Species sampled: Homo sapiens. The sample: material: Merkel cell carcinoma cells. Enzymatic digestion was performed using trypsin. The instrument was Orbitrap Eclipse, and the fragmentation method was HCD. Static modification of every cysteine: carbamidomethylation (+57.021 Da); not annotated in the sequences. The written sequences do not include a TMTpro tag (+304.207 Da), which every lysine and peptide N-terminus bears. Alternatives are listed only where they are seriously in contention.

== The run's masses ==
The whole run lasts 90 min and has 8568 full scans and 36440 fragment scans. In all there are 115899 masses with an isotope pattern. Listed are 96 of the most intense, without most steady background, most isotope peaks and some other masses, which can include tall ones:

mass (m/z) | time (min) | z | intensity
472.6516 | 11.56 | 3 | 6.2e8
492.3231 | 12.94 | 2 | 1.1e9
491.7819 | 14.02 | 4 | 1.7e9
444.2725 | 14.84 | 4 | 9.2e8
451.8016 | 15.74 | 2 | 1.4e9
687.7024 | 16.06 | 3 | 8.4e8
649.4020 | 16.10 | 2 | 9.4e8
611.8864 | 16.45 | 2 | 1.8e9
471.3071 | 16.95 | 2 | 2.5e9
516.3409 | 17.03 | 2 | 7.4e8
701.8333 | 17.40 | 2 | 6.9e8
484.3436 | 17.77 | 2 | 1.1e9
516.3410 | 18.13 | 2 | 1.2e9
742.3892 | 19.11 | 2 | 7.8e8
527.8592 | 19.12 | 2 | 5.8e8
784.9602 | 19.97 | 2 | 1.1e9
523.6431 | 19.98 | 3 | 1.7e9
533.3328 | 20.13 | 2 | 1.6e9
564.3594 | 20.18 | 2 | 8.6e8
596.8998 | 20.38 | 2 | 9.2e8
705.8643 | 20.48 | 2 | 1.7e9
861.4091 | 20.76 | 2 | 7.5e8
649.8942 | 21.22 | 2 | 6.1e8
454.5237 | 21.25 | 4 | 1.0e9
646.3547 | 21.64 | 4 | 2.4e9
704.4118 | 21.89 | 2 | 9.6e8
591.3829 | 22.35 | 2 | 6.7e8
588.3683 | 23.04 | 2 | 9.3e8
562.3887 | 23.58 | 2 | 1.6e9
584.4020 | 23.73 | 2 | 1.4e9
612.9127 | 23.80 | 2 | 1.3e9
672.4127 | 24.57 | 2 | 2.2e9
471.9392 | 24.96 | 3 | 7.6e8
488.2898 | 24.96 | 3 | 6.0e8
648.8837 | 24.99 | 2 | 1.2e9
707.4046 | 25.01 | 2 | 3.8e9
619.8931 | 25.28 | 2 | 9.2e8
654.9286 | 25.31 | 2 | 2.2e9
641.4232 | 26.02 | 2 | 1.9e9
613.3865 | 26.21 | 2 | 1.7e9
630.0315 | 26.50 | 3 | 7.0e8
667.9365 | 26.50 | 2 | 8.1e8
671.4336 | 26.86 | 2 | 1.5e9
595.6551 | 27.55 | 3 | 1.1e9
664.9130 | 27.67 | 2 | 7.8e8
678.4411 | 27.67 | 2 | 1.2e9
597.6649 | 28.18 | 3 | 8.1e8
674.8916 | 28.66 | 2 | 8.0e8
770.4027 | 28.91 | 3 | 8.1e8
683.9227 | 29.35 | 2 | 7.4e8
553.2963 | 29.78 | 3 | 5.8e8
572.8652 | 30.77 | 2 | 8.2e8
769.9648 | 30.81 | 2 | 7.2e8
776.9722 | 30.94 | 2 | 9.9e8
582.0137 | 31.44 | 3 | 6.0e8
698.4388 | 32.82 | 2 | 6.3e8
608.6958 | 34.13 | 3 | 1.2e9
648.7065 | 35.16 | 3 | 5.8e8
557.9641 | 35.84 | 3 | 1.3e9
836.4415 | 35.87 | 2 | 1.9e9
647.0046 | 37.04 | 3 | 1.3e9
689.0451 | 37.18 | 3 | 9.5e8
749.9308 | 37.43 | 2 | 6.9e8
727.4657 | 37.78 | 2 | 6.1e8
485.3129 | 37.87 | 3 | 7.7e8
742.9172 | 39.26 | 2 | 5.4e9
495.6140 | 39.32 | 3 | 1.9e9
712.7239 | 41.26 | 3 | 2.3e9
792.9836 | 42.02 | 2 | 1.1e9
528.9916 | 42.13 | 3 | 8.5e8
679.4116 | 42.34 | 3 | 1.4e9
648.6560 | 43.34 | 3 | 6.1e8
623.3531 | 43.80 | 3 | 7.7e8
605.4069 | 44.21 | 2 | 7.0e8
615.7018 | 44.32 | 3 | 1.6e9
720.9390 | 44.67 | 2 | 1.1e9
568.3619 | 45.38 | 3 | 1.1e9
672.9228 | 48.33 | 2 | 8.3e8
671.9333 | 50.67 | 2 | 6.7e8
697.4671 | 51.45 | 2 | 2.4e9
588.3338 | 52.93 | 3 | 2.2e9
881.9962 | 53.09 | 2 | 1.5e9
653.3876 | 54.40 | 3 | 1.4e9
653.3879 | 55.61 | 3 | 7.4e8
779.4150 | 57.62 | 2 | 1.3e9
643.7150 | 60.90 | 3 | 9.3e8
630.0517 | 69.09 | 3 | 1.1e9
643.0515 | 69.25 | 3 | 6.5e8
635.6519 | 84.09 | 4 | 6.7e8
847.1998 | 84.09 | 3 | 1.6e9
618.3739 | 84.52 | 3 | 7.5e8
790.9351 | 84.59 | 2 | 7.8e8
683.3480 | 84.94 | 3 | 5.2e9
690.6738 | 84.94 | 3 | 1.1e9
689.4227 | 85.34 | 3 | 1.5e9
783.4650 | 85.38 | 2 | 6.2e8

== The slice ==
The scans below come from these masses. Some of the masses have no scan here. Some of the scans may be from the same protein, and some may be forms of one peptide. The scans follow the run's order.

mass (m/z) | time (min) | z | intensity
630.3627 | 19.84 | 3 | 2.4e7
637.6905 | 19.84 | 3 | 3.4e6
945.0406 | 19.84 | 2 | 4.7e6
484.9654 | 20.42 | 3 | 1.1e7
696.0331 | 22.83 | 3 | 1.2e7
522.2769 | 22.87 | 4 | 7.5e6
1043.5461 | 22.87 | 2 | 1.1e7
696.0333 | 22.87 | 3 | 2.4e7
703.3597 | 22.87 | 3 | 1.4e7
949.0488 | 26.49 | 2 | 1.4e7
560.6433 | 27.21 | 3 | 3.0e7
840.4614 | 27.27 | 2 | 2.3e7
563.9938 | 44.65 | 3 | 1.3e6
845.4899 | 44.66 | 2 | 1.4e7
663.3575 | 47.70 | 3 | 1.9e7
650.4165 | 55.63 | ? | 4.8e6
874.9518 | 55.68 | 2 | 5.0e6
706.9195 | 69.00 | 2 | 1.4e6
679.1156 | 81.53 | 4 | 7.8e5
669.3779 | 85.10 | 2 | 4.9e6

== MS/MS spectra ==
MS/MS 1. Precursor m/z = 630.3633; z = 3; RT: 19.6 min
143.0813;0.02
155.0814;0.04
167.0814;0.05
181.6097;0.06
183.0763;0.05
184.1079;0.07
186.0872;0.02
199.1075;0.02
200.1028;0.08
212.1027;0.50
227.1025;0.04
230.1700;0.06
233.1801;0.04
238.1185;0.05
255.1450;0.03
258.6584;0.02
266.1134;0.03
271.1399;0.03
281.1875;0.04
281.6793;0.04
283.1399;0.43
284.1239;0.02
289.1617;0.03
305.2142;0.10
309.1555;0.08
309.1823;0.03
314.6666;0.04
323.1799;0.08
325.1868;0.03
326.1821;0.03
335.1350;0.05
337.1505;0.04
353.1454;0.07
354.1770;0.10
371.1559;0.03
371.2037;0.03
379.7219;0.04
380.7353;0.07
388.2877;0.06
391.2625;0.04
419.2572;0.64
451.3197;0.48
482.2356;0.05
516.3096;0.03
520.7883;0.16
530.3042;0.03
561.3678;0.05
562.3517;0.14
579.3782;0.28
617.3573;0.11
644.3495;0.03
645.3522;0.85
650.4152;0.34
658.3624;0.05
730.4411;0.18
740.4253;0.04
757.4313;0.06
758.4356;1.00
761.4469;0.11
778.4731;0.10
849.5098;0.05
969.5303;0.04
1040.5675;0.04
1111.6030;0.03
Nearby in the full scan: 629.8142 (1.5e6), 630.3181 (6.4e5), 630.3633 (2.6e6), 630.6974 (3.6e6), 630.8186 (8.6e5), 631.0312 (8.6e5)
Rank 1: NPELPNAAQAQK
Confidence: very high
Peak labels: 143.0813 (internal-AA), 184.1079 (internal-PN-CO), 186.0872 (internal-NA), 199.1075 (internal-PE-CO), 200.1028 (internal-AQ), 212.1027 (internal-PN), 227.1025 (internal-PE), 271.1399 (internal-AAQ), 281.6793 (y2-NH3²⁺), 283.1399 (internal-PNA), 305.2142 (cleaved tag), 325.1868 (internal-LPN), 354.1770 (internal-PNAA), 391.2625 (a1), 419.2572 (b1), 451.3197 (y1), 482.2356 (internal-PNAAQ), 516.3096 (b2), 561.3678 (y2-H2O), 562.3517 (y2-NH3), 579.3782 (y2), 617.3573 (a3), 645.3522 (b3), 650.4152 (y3), 730.4411 (a4), 740.4253 (b4-H2O), 758.4356 (b4), 761.4469 (y4-NH3), 778.4731 (y4), 849.5098 (y5), 969.5303 (b6), 1040.5675 (b7), 1111.6030 (b8)

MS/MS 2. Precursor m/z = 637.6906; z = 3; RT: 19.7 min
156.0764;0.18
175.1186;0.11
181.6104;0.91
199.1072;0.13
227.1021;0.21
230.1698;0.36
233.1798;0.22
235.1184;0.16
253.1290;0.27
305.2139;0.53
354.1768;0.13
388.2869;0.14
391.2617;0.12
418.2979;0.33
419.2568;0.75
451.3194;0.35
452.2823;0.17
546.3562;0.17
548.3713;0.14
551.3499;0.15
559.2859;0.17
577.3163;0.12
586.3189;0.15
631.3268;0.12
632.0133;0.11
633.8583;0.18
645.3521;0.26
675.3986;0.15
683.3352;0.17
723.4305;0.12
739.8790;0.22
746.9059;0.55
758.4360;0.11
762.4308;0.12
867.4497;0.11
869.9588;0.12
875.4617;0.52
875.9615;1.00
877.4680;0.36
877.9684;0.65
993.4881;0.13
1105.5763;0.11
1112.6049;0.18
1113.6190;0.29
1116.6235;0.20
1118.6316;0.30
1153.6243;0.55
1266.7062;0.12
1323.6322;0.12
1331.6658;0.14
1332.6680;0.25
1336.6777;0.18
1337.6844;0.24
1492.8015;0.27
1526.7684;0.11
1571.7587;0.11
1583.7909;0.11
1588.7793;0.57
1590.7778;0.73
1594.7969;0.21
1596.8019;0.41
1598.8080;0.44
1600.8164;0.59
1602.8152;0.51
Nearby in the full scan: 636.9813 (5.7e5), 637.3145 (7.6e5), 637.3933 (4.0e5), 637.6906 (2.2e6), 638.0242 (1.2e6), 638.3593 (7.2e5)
Rank 1: none found

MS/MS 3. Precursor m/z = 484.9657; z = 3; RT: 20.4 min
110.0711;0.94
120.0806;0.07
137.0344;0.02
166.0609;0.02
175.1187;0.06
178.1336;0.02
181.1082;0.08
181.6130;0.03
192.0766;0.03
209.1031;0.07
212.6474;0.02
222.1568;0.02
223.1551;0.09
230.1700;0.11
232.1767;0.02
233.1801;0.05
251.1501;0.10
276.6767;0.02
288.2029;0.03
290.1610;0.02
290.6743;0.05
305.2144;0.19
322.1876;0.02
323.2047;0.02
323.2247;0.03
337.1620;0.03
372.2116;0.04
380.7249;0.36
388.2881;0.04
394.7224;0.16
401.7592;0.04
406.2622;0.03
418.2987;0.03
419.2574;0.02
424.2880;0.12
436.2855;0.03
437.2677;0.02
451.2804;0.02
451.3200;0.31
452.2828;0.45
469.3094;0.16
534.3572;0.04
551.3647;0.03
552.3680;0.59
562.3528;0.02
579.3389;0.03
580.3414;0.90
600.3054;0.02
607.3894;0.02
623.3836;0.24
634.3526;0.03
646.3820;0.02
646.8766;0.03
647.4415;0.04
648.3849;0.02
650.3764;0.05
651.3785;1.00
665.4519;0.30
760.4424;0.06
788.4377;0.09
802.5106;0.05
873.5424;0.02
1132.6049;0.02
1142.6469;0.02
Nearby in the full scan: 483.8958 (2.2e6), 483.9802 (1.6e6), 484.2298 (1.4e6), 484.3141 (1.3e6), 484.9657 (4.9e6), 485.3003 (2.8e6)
Rank 1: FQAHLTK
Confidence: very high
Peak labels: 110.0711 (H immonium), 120.0806 (F immonium), 181.1082 (internal-AH-CO), 209.1031 (internal-AH), 223.1551 (internal-HL-CO), 251.1501 (internal-HL), 305.2144 (cleaved tag), 322.1876 (internal-AHL), 337.1620 (internal-QAH), 394.7224 (b4²⁺), 401.7592 (y4²⁺), 424.2880 (a1), 451.3200 (y1), 452.2828 (b1), 534.3572 (y2-H2O), 552.3680 (y2), 580.3414 (b2), 623.3836 (a3), 634.3526 (b3-NH3), 647.4415 (y3-H2O), 651.3785 (b3), 665.4519 (y3), 760.4424 (a4), 788.4377 (b4), 802.5106 (y4), 873.5424 (y5)

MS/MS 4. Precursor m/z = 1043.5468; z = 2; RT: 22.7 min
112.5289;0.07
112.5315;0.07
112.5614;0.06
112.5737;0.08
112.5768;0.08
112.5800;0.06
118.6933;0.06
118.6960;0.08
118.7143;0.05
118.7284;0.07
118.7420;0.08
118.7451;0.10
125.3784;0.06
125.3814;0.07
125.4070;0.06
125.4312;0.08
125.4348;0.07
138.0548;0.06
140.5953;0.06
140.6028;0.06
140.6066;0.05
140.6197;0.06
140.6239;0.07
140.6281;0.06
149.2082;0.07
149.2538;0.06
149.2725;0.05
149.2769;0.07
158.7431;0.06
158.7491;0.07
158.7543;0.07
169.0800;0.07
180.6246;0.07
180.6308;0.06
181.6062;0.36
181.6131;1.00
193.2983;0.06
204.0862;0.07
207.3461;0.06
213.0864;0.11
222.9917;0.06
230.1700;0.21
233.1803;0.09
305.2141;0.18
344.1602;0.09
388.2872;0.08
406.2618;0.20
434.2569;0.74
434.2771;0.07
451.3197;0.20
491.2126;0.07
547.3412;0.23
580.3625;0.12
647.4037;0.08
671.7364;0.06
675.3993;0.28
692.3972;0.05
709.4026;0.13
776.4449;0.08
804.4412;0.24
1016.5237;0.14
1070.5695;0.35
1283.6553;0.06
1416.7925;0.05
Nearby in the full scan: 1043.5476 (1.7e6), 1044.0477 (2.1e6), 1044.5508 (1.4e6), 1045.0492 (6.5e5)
Rank 1: EIQEPDPTYEEK
Confidence: very high
Peak labels: 305.2141 (cleaved tag), 406.2618 (a1), 434.2569 (b1), 451.3197 (y1), 491.2126 (internal-PTYE), 547.3412 (b2), 580.3625 (y2), 647.4037 (a3), 675.3993 (b3), 709.4026 (y3), 776.4449 (a4), 804.4412 (b4), 1016.5237 (b6), 1070.5695 (y6)

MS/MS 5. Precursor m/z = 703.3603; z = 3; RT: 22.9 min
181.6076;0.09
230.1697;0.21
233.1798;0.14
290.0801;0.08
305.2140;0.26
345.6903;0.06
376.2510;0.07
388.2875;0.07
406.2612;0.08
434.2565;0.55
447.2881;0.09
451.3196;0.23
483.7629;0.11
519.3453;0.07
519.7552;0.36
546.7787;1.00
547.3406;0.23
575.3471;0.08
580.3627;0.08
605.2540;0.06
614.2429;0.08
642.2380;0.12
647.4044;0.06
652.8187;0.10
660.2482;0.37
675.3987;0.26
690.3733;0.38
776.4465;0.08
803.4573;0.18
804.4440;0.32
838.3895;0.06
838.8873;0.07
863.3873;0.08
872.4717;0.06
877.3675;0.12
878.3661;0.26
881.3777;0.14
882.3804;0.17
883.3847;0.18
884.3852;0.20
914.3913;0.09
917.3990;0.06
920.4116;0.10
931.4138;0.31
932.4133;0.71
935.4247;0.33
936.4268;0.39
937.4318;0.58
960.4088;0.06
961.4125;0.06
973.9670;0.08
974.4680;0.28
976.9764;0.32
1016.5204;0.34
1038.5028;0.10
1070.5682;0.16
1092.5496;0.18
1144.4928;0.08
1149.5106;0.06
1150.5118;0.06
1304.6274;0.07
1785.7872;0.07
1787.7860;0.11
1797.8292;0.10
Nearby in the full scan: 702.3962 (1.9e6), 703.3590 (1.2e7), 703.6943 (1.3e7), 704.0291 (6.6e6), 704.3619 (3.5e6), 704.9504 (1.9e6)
Against scan 4, this peptide measures about 21.98 Da heavier. Shared peaks include scan 4's b1, b2, b3, b4, y1, y2 and y6. Moved by the same mass: that scan's b6 to 1038.5028.
Rank 1: EIQEPDPTYEEK + a sodium ion in place of a proton (+21.982 Da) (site open)
Confidence: high
Peak labels: 305.2140 (cleaved tag), 406.2612 (a1), 434.2565 (b1), 451.3196 (y1), 519.3453 (a2), 547.3406 (b2), 580.3627 (y2), 647.4044 (a3), 652.8187 (y8²⁺), 675.3987 (b3), 776.4465 (a4), 804.4440 (b4), 872.4717 (y4), 1038.5028 (b6), 1070.5682 (y6), 1304.6274 (y8)

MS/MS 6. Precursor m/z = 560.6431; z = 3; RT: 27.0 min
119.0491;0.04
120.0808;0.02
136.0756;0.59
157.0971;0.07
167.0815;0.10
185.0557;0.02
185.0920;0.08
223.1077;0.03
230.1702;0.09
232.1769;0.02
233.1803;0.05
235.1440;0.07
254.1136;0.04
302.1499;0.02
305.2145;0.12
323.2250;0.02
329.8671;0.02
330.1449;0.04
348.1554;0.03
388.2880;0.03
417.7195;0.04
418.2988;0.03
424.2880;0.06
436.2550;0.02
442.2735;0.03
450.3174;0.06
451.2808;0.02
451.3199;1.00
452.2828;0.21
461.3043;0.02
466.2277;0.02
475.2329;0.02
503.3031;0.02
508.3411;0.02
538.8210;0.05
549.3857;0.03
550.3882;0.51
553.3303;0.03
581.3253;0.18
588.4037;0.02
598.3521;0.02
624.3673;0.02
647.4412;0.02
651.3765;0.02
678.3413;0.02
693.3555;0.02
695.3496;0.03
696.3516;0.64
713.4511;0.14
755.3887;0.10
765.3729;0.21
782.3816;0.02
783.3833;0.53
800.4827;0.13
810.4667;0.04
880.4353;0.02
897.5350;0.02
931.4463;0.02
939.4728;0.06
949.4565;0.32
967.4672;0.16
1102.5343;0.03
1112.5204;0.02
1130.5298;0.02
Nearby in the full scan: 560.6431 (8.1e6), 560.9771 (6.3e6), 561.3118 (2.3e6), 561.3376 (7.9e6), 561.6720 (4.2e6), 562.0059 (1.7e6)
Rank 1: FEDSPSYVK
Confidence: very high
Peak labels: 120.0808 (F immonium), 136.0756 (Y immonium), 157.0971 (internal-SP-CO), 167.0815 (internal-SP-H2O), 185.0920 (internal-SP), 305.2145 (cleaved tag), 330.1449 (internal-PSY-H2O), 348.1554 (internal-PSY), 424.2880 (a1), 451.3199 (y1), 452.2828 (b1), 550.3882 (y2), 553.3303 (a2), 581.3253 (b2), 678.3413 (b3-H2O), 696.3516 (b3), 713.4511 (y3), 755.3887 (a4), 765.3729 (b4-H2O), 783.3833 (b4), 800.4827 (y4), 880.4353 (b5), 897.5350 (y5), 939.4728 (a6), 949.4565 (b6-H2O), 967.4672 (b6), 1102.5343 (a7), 1112.5204 (b7-H2O), 1130.5298 (b7)

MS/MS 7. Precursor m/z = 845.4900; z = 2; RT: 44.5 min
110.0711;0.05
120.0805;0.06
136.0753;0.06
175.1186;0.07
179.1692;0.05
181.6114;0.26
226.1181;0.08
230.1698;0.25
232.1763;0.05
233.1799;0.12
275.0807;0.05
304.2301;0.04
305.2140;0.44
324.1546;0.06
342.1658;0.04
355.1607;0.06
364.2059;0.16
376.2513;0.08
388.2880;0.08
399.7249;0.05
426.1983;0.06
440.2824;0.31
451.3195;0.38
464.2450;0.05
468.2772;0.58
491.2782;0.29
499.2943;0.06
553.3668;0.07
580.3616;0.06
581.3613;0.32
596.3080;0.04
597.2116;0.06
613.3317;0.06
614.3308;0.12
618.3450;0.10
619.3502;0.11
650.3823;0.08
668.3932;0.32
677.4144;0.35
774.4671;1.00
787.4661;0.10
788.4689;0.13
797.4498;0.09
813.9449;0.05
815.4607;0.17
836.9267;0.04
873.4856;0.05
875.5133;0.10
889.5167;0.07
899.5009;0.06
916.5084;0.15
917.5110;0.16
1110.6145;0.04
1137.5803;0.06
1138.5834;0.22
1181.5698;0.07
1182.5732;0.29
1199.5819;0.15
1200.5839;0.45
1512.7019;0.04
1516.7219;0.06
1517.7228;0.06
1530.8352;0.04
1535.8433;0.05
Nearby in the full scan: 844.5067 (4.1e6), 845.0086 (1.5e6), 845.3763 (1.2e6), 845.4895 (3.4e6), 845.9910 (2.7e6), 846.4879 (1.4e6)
Rank 1: YLSFTPPEK
Confidence: very high
Peak labels: 120.0805 (F immonium), 136.0753 (Y immonium), 305.2140 (cleaved tag), 324.1546 (internal-PPE), 440.2824 (a1), 451.3195 (y1), 468.2772 (b1), 553.3668 (a2), 580.3616 (y2), 581.3613 (b2), 650.3823 (b3-H2O), 668.3932 (b3), 677.4144 (y3), 774.4671 (y4), 787.4661 (a4), 797.4498 (b4-H2O), 815.4607 (b4), 875.5133 (y5), 916.5084 (b5), 917.5110 (b5 isotope), 1110.6145 (b7)

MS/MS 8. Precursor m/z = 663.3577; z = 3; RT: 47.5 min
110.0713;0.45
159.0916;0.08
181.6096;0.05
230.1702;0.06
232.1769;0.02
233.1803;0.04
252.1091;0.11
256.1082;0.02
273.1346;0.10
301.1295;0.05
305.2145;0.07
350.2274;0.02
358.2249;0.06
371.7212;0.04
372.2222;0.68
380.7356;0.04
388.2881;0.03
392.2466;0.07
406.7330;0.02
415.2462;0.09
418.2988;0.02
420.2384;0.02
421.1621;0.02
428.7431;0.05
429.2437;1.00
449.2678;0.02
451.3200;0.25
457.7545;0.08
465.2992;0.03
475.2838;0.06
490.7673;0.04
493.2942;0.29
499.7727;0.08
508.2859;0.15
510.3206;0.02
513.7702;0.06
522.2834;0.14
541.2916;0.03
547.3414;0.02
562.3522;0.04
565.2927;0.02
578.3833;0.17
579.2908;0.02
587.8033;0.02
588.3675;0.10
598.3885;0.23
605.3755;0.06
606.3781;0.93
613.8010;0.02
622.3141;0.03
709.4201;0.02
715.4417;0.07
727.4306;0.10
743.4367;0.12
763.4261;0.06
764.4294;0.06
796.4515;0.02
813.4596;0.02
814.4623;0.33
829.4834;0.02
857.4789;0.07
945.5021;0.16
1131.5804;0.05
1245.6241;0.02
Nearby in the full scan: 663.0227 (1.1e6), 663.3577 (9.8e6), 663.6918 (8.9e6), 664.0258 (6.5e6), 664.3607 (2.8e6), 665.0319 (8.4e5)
Rank 1: STLHNWMSEFK
Confidence: very high
Peak labels: 110.0713 (H immonium), 159.0916 (W immonium), 252.1091 (internal-HN), 273.1346 (internal-NW-CO), 301.1295 (internal-NW), 305.2145 (cleaved tag), 372.2222 (b4²⁺), 392.2466 (b1), 420.2384 (b5-H2O²⁺), 429.2437 (b5²⁺), 451.3200 (y1), 465.2992 (a2), 475.2838 (b2-H2O), 493.2942 (b2), 513.7702 (b6-NH3²⁺), 522.2834 (b6²⁺), 578.3833 (a3), 579.2908 (b7-NH3²⁺), 587.8033 (b7²⁺), 588.3675 (b3-H2O), 598.3885 (y2), 606.3781 (b3), 622.3141 (b8-H2O²⁺), 709.4201 (y3-H2O), 715.4417 (a4), 727.4306 (y3), 743.4367 (b4), 796.4515 (y4-H2O), 814.4623 (y4), 829.4834 (a5), 857.4789 (b5), 945.5021 (y5), 1131.5804 (y6), 1245.6241 (y7)

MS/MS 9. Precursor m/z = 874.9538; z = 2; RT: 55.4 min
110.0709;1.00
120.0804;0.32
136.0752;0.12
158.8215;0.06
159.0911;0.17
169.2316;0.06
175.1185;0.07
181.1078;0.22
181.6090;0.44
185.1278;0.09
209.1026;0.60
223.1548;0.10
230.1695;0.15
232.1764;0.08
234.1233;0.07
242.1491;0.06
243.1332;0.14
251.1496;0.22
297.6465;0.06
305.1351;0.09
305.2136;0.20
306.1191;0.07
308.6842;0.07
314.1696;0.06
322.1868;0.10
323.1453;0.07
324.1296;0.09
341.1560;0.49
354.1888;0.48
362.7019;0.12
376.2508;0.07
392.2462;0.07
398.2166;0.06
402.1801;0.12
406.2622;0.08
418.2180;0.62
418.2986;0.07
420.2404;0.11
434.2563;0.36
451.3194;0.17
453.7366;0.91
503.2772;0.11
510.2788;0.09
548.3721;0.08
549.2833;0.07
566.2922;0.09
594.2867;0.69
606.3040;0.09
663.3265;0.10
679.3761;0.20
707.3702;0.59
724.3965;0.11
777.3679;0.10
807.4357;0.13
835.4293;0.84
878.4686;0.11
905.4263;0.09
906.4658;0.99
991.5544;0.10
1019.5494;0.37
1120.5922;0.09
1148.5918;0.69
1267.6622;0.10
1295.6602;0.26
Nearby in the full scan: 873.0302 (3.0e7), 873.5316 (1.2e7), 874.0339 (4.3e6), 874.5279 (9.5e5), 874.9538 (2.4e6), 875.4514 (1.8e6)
Rank 1: ECLQALEFLHAN
Confidence: very high
Peak labels: 110.0709 (H immonium), 120.0804 (F immonium), 181.1078 (internal-HA-CO), 185.1278 (internal-AL), 209.1026 (internal-HA), 223.1548 (internal-LH-CO), 242.1491 (internal-LQ), 243.1332 (internal-LE), 251.1496 (internal-LH), 305.2136 (cleaved tag), 314.1696 (internal-ALE), 322.1868 (internal-LHA), 323.1453 (y3-H2O), 324.1296 (y3-NH3), 341.1560 (y3), 398.2166 (internal-FLH), 402.1801 (internal-CLQ), 406.2622 (a1), 434.2563 (b1), 566.2922 (a2), 594.2867 (b2), 679.3761 (a3), 707.3702 (b3), 807.4357 (a4), 835.4293 (b4), 878.4686 (a5), 906.4658 (b5), 991.5544 (a6), 1019.5494 (b6), 1120.5922 (a7), 1148.5918 (b7), 1267.6622 (a8), 1295.6602 (b8)

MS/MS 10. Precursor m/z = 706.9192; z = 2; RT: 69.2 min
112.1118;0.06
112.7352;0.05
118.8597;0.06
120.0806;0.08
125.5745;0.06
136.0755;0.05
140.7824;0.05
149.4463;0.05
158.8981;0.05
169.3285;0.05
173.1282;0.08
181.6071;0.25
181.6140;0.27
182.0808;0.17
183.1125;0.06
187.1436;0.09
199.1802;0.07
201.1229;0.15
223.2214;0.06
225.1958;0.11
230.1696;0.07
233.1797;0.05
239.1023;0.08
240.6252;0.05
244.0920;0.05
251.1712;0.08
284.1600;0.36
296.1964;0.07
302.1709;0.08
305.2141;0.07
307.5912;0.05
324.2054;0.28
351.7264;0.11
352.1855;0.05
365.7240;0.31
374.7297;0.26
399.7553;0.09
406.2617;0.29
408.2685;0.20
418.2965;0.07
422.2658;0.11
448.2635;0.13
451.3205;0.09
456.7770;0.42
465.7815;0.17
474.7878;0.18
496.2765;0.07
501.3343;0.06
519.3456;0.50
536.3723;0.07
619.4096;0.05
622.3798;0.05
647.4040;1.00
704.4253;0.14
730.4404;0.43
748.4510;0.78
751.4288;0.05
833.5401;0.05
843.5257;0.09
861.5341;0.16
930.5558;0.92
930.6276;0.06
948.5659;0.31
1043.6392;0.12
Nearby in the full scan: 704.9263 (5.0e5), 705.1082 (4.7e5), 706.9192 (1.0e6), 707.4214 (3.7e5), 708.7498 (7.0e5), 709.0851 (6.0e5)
Rank 1: TLQTISLLGY
Confidence: very high
Peak labels: 136.0755 (Y immonium), 173.1282 (internal-IS-CO), 182.0808 (y1), 183.1125 (internal-IS-H2O), 201.1229 (internal-IS), 239.1023 (y2), 284.1600 (internal-TIS-H2O), 302.1709 (internal-TIS), 305.2141 (cleaved tag), 352.1855 (y3), 406.2617 (b1), 501.3343 (b2-H2O), 519.3456 (b2), 619.4096 (a3), 647.4040 (b3), 730.4404 (b4-H2O), 748.4510 (b4), 833.5401 (a5), 843.5257 (b5-H2O), 861.5341 (b5), 930.5558 (b6-H2O), 948.5659 (b6), 1043.6392 (b7-H2O)

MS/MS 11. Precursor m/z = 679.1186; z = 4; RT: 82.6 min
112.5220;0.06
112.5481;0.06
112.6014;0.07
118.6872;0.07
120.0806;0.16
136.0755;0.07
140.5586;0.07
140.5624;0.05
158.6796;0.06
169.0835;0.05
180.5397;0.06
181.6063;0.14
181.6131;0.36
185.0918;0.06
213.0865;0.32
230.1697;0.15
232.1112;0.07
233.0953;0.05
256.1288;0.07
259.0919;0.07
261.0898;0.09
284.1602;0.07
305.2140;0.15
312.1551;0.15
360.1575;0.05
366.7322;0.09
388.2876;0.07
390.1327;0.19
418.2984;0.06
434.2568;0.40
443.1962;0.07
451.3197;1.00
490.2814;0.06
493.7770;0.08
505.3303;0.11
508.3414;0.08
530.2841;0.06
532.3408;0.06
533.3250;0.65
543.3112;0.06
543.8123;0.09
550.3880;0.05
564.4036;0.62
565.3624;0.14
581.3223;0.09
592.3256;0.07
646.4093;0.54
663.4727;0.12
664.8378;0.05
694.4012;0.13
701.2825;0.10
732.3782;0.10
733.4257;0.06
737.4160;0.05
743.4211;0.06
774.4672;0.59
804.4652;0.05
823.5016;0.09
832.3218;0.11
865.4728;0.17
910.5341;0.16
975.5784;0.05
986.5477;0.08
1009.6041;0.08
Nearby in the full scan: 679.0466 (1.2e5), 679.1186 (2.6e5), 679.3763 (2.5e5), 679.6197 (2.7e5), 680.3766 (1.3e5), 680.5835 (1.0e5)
Rank 1: EVIQPDVMEEMVVSCVIK
Confidence: very high
Peak labels: 185.0918 (internal-PD-CO), 213.0865 (internal-PD), 233.0953 (internal-ME-CO), 259.0919 (internal-EE), 261.0898 (internal-ME), 305.2140 (cleaved tag), 312.1551 (internal-PDV), 360.1575 (internal-VME), 390.1327 (internal-MEE), 434.2568 (b1), 443.1962 (internal-PDVM), 451.3197 (y1), 505.3303 (a2), 533.3250 (b2), 564.4036 (y2), 646.4093 (b3), 663.4727 (y3), 701.2825 (internal-PDVMEE), 774.4672 (b4), 823.5016 (y4), 910.5341 (y5), 986.5477 (b6), 1009.6041 (y6)

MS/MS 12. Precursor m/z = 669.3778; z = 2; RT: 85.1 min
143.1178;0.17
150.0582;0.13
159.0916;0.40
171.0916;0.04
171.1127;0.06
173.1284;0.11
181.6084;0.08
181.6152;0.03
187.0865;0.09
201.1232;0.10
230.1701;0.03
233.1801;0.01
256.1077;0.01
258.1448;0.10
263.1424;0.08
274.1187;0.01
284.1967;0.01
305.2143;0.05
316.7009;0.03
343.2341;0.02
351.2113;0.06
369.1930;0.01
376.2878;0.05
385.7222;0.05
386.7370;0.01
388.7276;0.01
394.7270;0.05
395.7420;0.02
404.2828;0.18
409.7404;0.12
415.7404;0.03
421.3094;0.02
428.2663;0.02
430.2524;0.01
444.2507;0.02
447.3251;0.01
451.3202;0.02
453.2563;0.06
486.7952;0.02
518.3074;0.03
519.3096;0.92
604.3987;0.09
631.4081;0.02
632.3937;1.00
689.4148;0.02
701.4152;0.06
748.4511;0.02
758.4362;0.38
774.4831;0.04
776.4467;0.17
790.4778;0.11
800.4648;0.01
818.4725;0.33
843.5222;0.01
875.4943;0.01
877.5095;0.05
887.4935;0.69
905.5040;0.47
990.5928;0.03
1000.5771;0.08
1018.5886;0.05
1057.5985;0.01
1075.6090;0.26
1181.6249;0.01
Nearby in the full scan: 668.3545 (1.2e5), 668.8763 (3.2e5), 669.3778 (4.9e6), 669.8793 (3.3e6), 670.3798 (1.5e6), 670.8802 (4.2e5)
Rank 1: VDIWSLGIM
Confidence: very high
Peak labels: 143.1178 (internal-LG-CO), 150.0582 (y1), 159.0916 (W immonium), 171.1127 (internal-LG), 173.1284 (internal-SL-CO), 201.1232 (internal-SL), 256.1077 (internal-WS-H2O), 258.1448 (internal-SLG), 263.1424 (y2), 274.1187 (internal-WS), 284.1967 (internal-LGI), 305.2143 (cleaved tag), 376.2878 (a1), 404.2828 (b1), 519.3096 (b2), 604.3987 (a3), 632.3937 (b3), 790.4778 (a4), 800.4648 (b4-H2O), 818.4725 (b4), 877.5095 (a5), 887.4935 (b5-H2O), 905.5040 (b5), 990.5928 (a6), 1000.5771 (b6-H2O), 1018.5886 (b6), 1057.5985 (b7-H2O), 1075.6090 (b7)

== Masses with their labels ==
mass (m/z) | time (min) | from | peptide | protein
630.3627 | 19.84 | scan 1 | NPELPNAAQAQK | SMARCA5
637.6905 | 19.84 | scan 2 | not assigned | -
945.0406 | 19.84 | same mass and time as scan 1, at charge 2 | NPELPNAAQAQK | SMARCA5
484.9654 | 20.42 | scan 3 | FQAHLTK | AAR2
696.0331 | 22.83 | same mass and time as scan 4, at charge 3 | EIQEPDPTYEEK | SMARCA5
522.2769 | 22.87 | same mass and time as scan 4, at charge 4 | EIQEPDPTYEEK | SMARCA5
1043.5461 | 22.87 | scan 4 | EIQEPDPTYEEK | SMARCA5
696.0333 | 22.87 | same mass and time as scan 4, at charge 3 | EIQEPDPTYEEK | SMARCA5
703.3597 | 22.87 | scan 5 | EIQEPDPTYEEK, carrying a sodium ion in place of a proton (+21.982 Da) at an undetermined site | SMARCA5
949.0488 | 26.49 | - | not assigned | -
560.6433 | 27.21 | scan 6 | FEDSPSYVK | SMARCA5
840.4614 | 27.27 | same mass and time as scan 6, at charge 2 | FEDSPSYVK | SMARCA5
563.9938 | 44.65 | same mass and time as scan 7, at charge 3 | YLSFTPPEK | PAK2
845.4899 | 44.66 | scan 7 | YLSFTPPEK | PAK2
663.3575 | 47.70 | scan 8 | STLHNWMSEFK | SMARCA5
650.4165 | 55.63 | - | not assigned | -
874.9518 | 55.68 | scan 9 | ECLQALEFLHAN | PAK2
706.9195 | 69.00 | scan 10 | TLQTISLLGY | SMARCA5
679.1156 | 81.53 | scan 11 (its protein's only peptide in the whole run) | EVIQPDVMEEMVVSCVIK | HECTD4 (rests on one peptide)
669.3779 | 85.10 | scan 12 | VDIWSLGIM | PAK2 (or a close relative)

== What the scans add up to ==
- Scans 1, 4, 5, 6, 8 and 10: 5 peptides of SWI/SNF-related matrix-associated actin-dependent regulator of chromatin subfamily A member 5 (SMARCA5, O60264). These scans cover residues 72-83, 168-176, 212-221, 239-249 and 803-814 of its 1052 residues.
- Scans 7, 9 and 12: 3 peptides of Serine/threonine-protein kinase PAK 2 (PAK2, Q13177). These scans cover residues 139-147, 351-362 and 424-432 of its 524 residues. 1 of the peptides could also come from a close relative.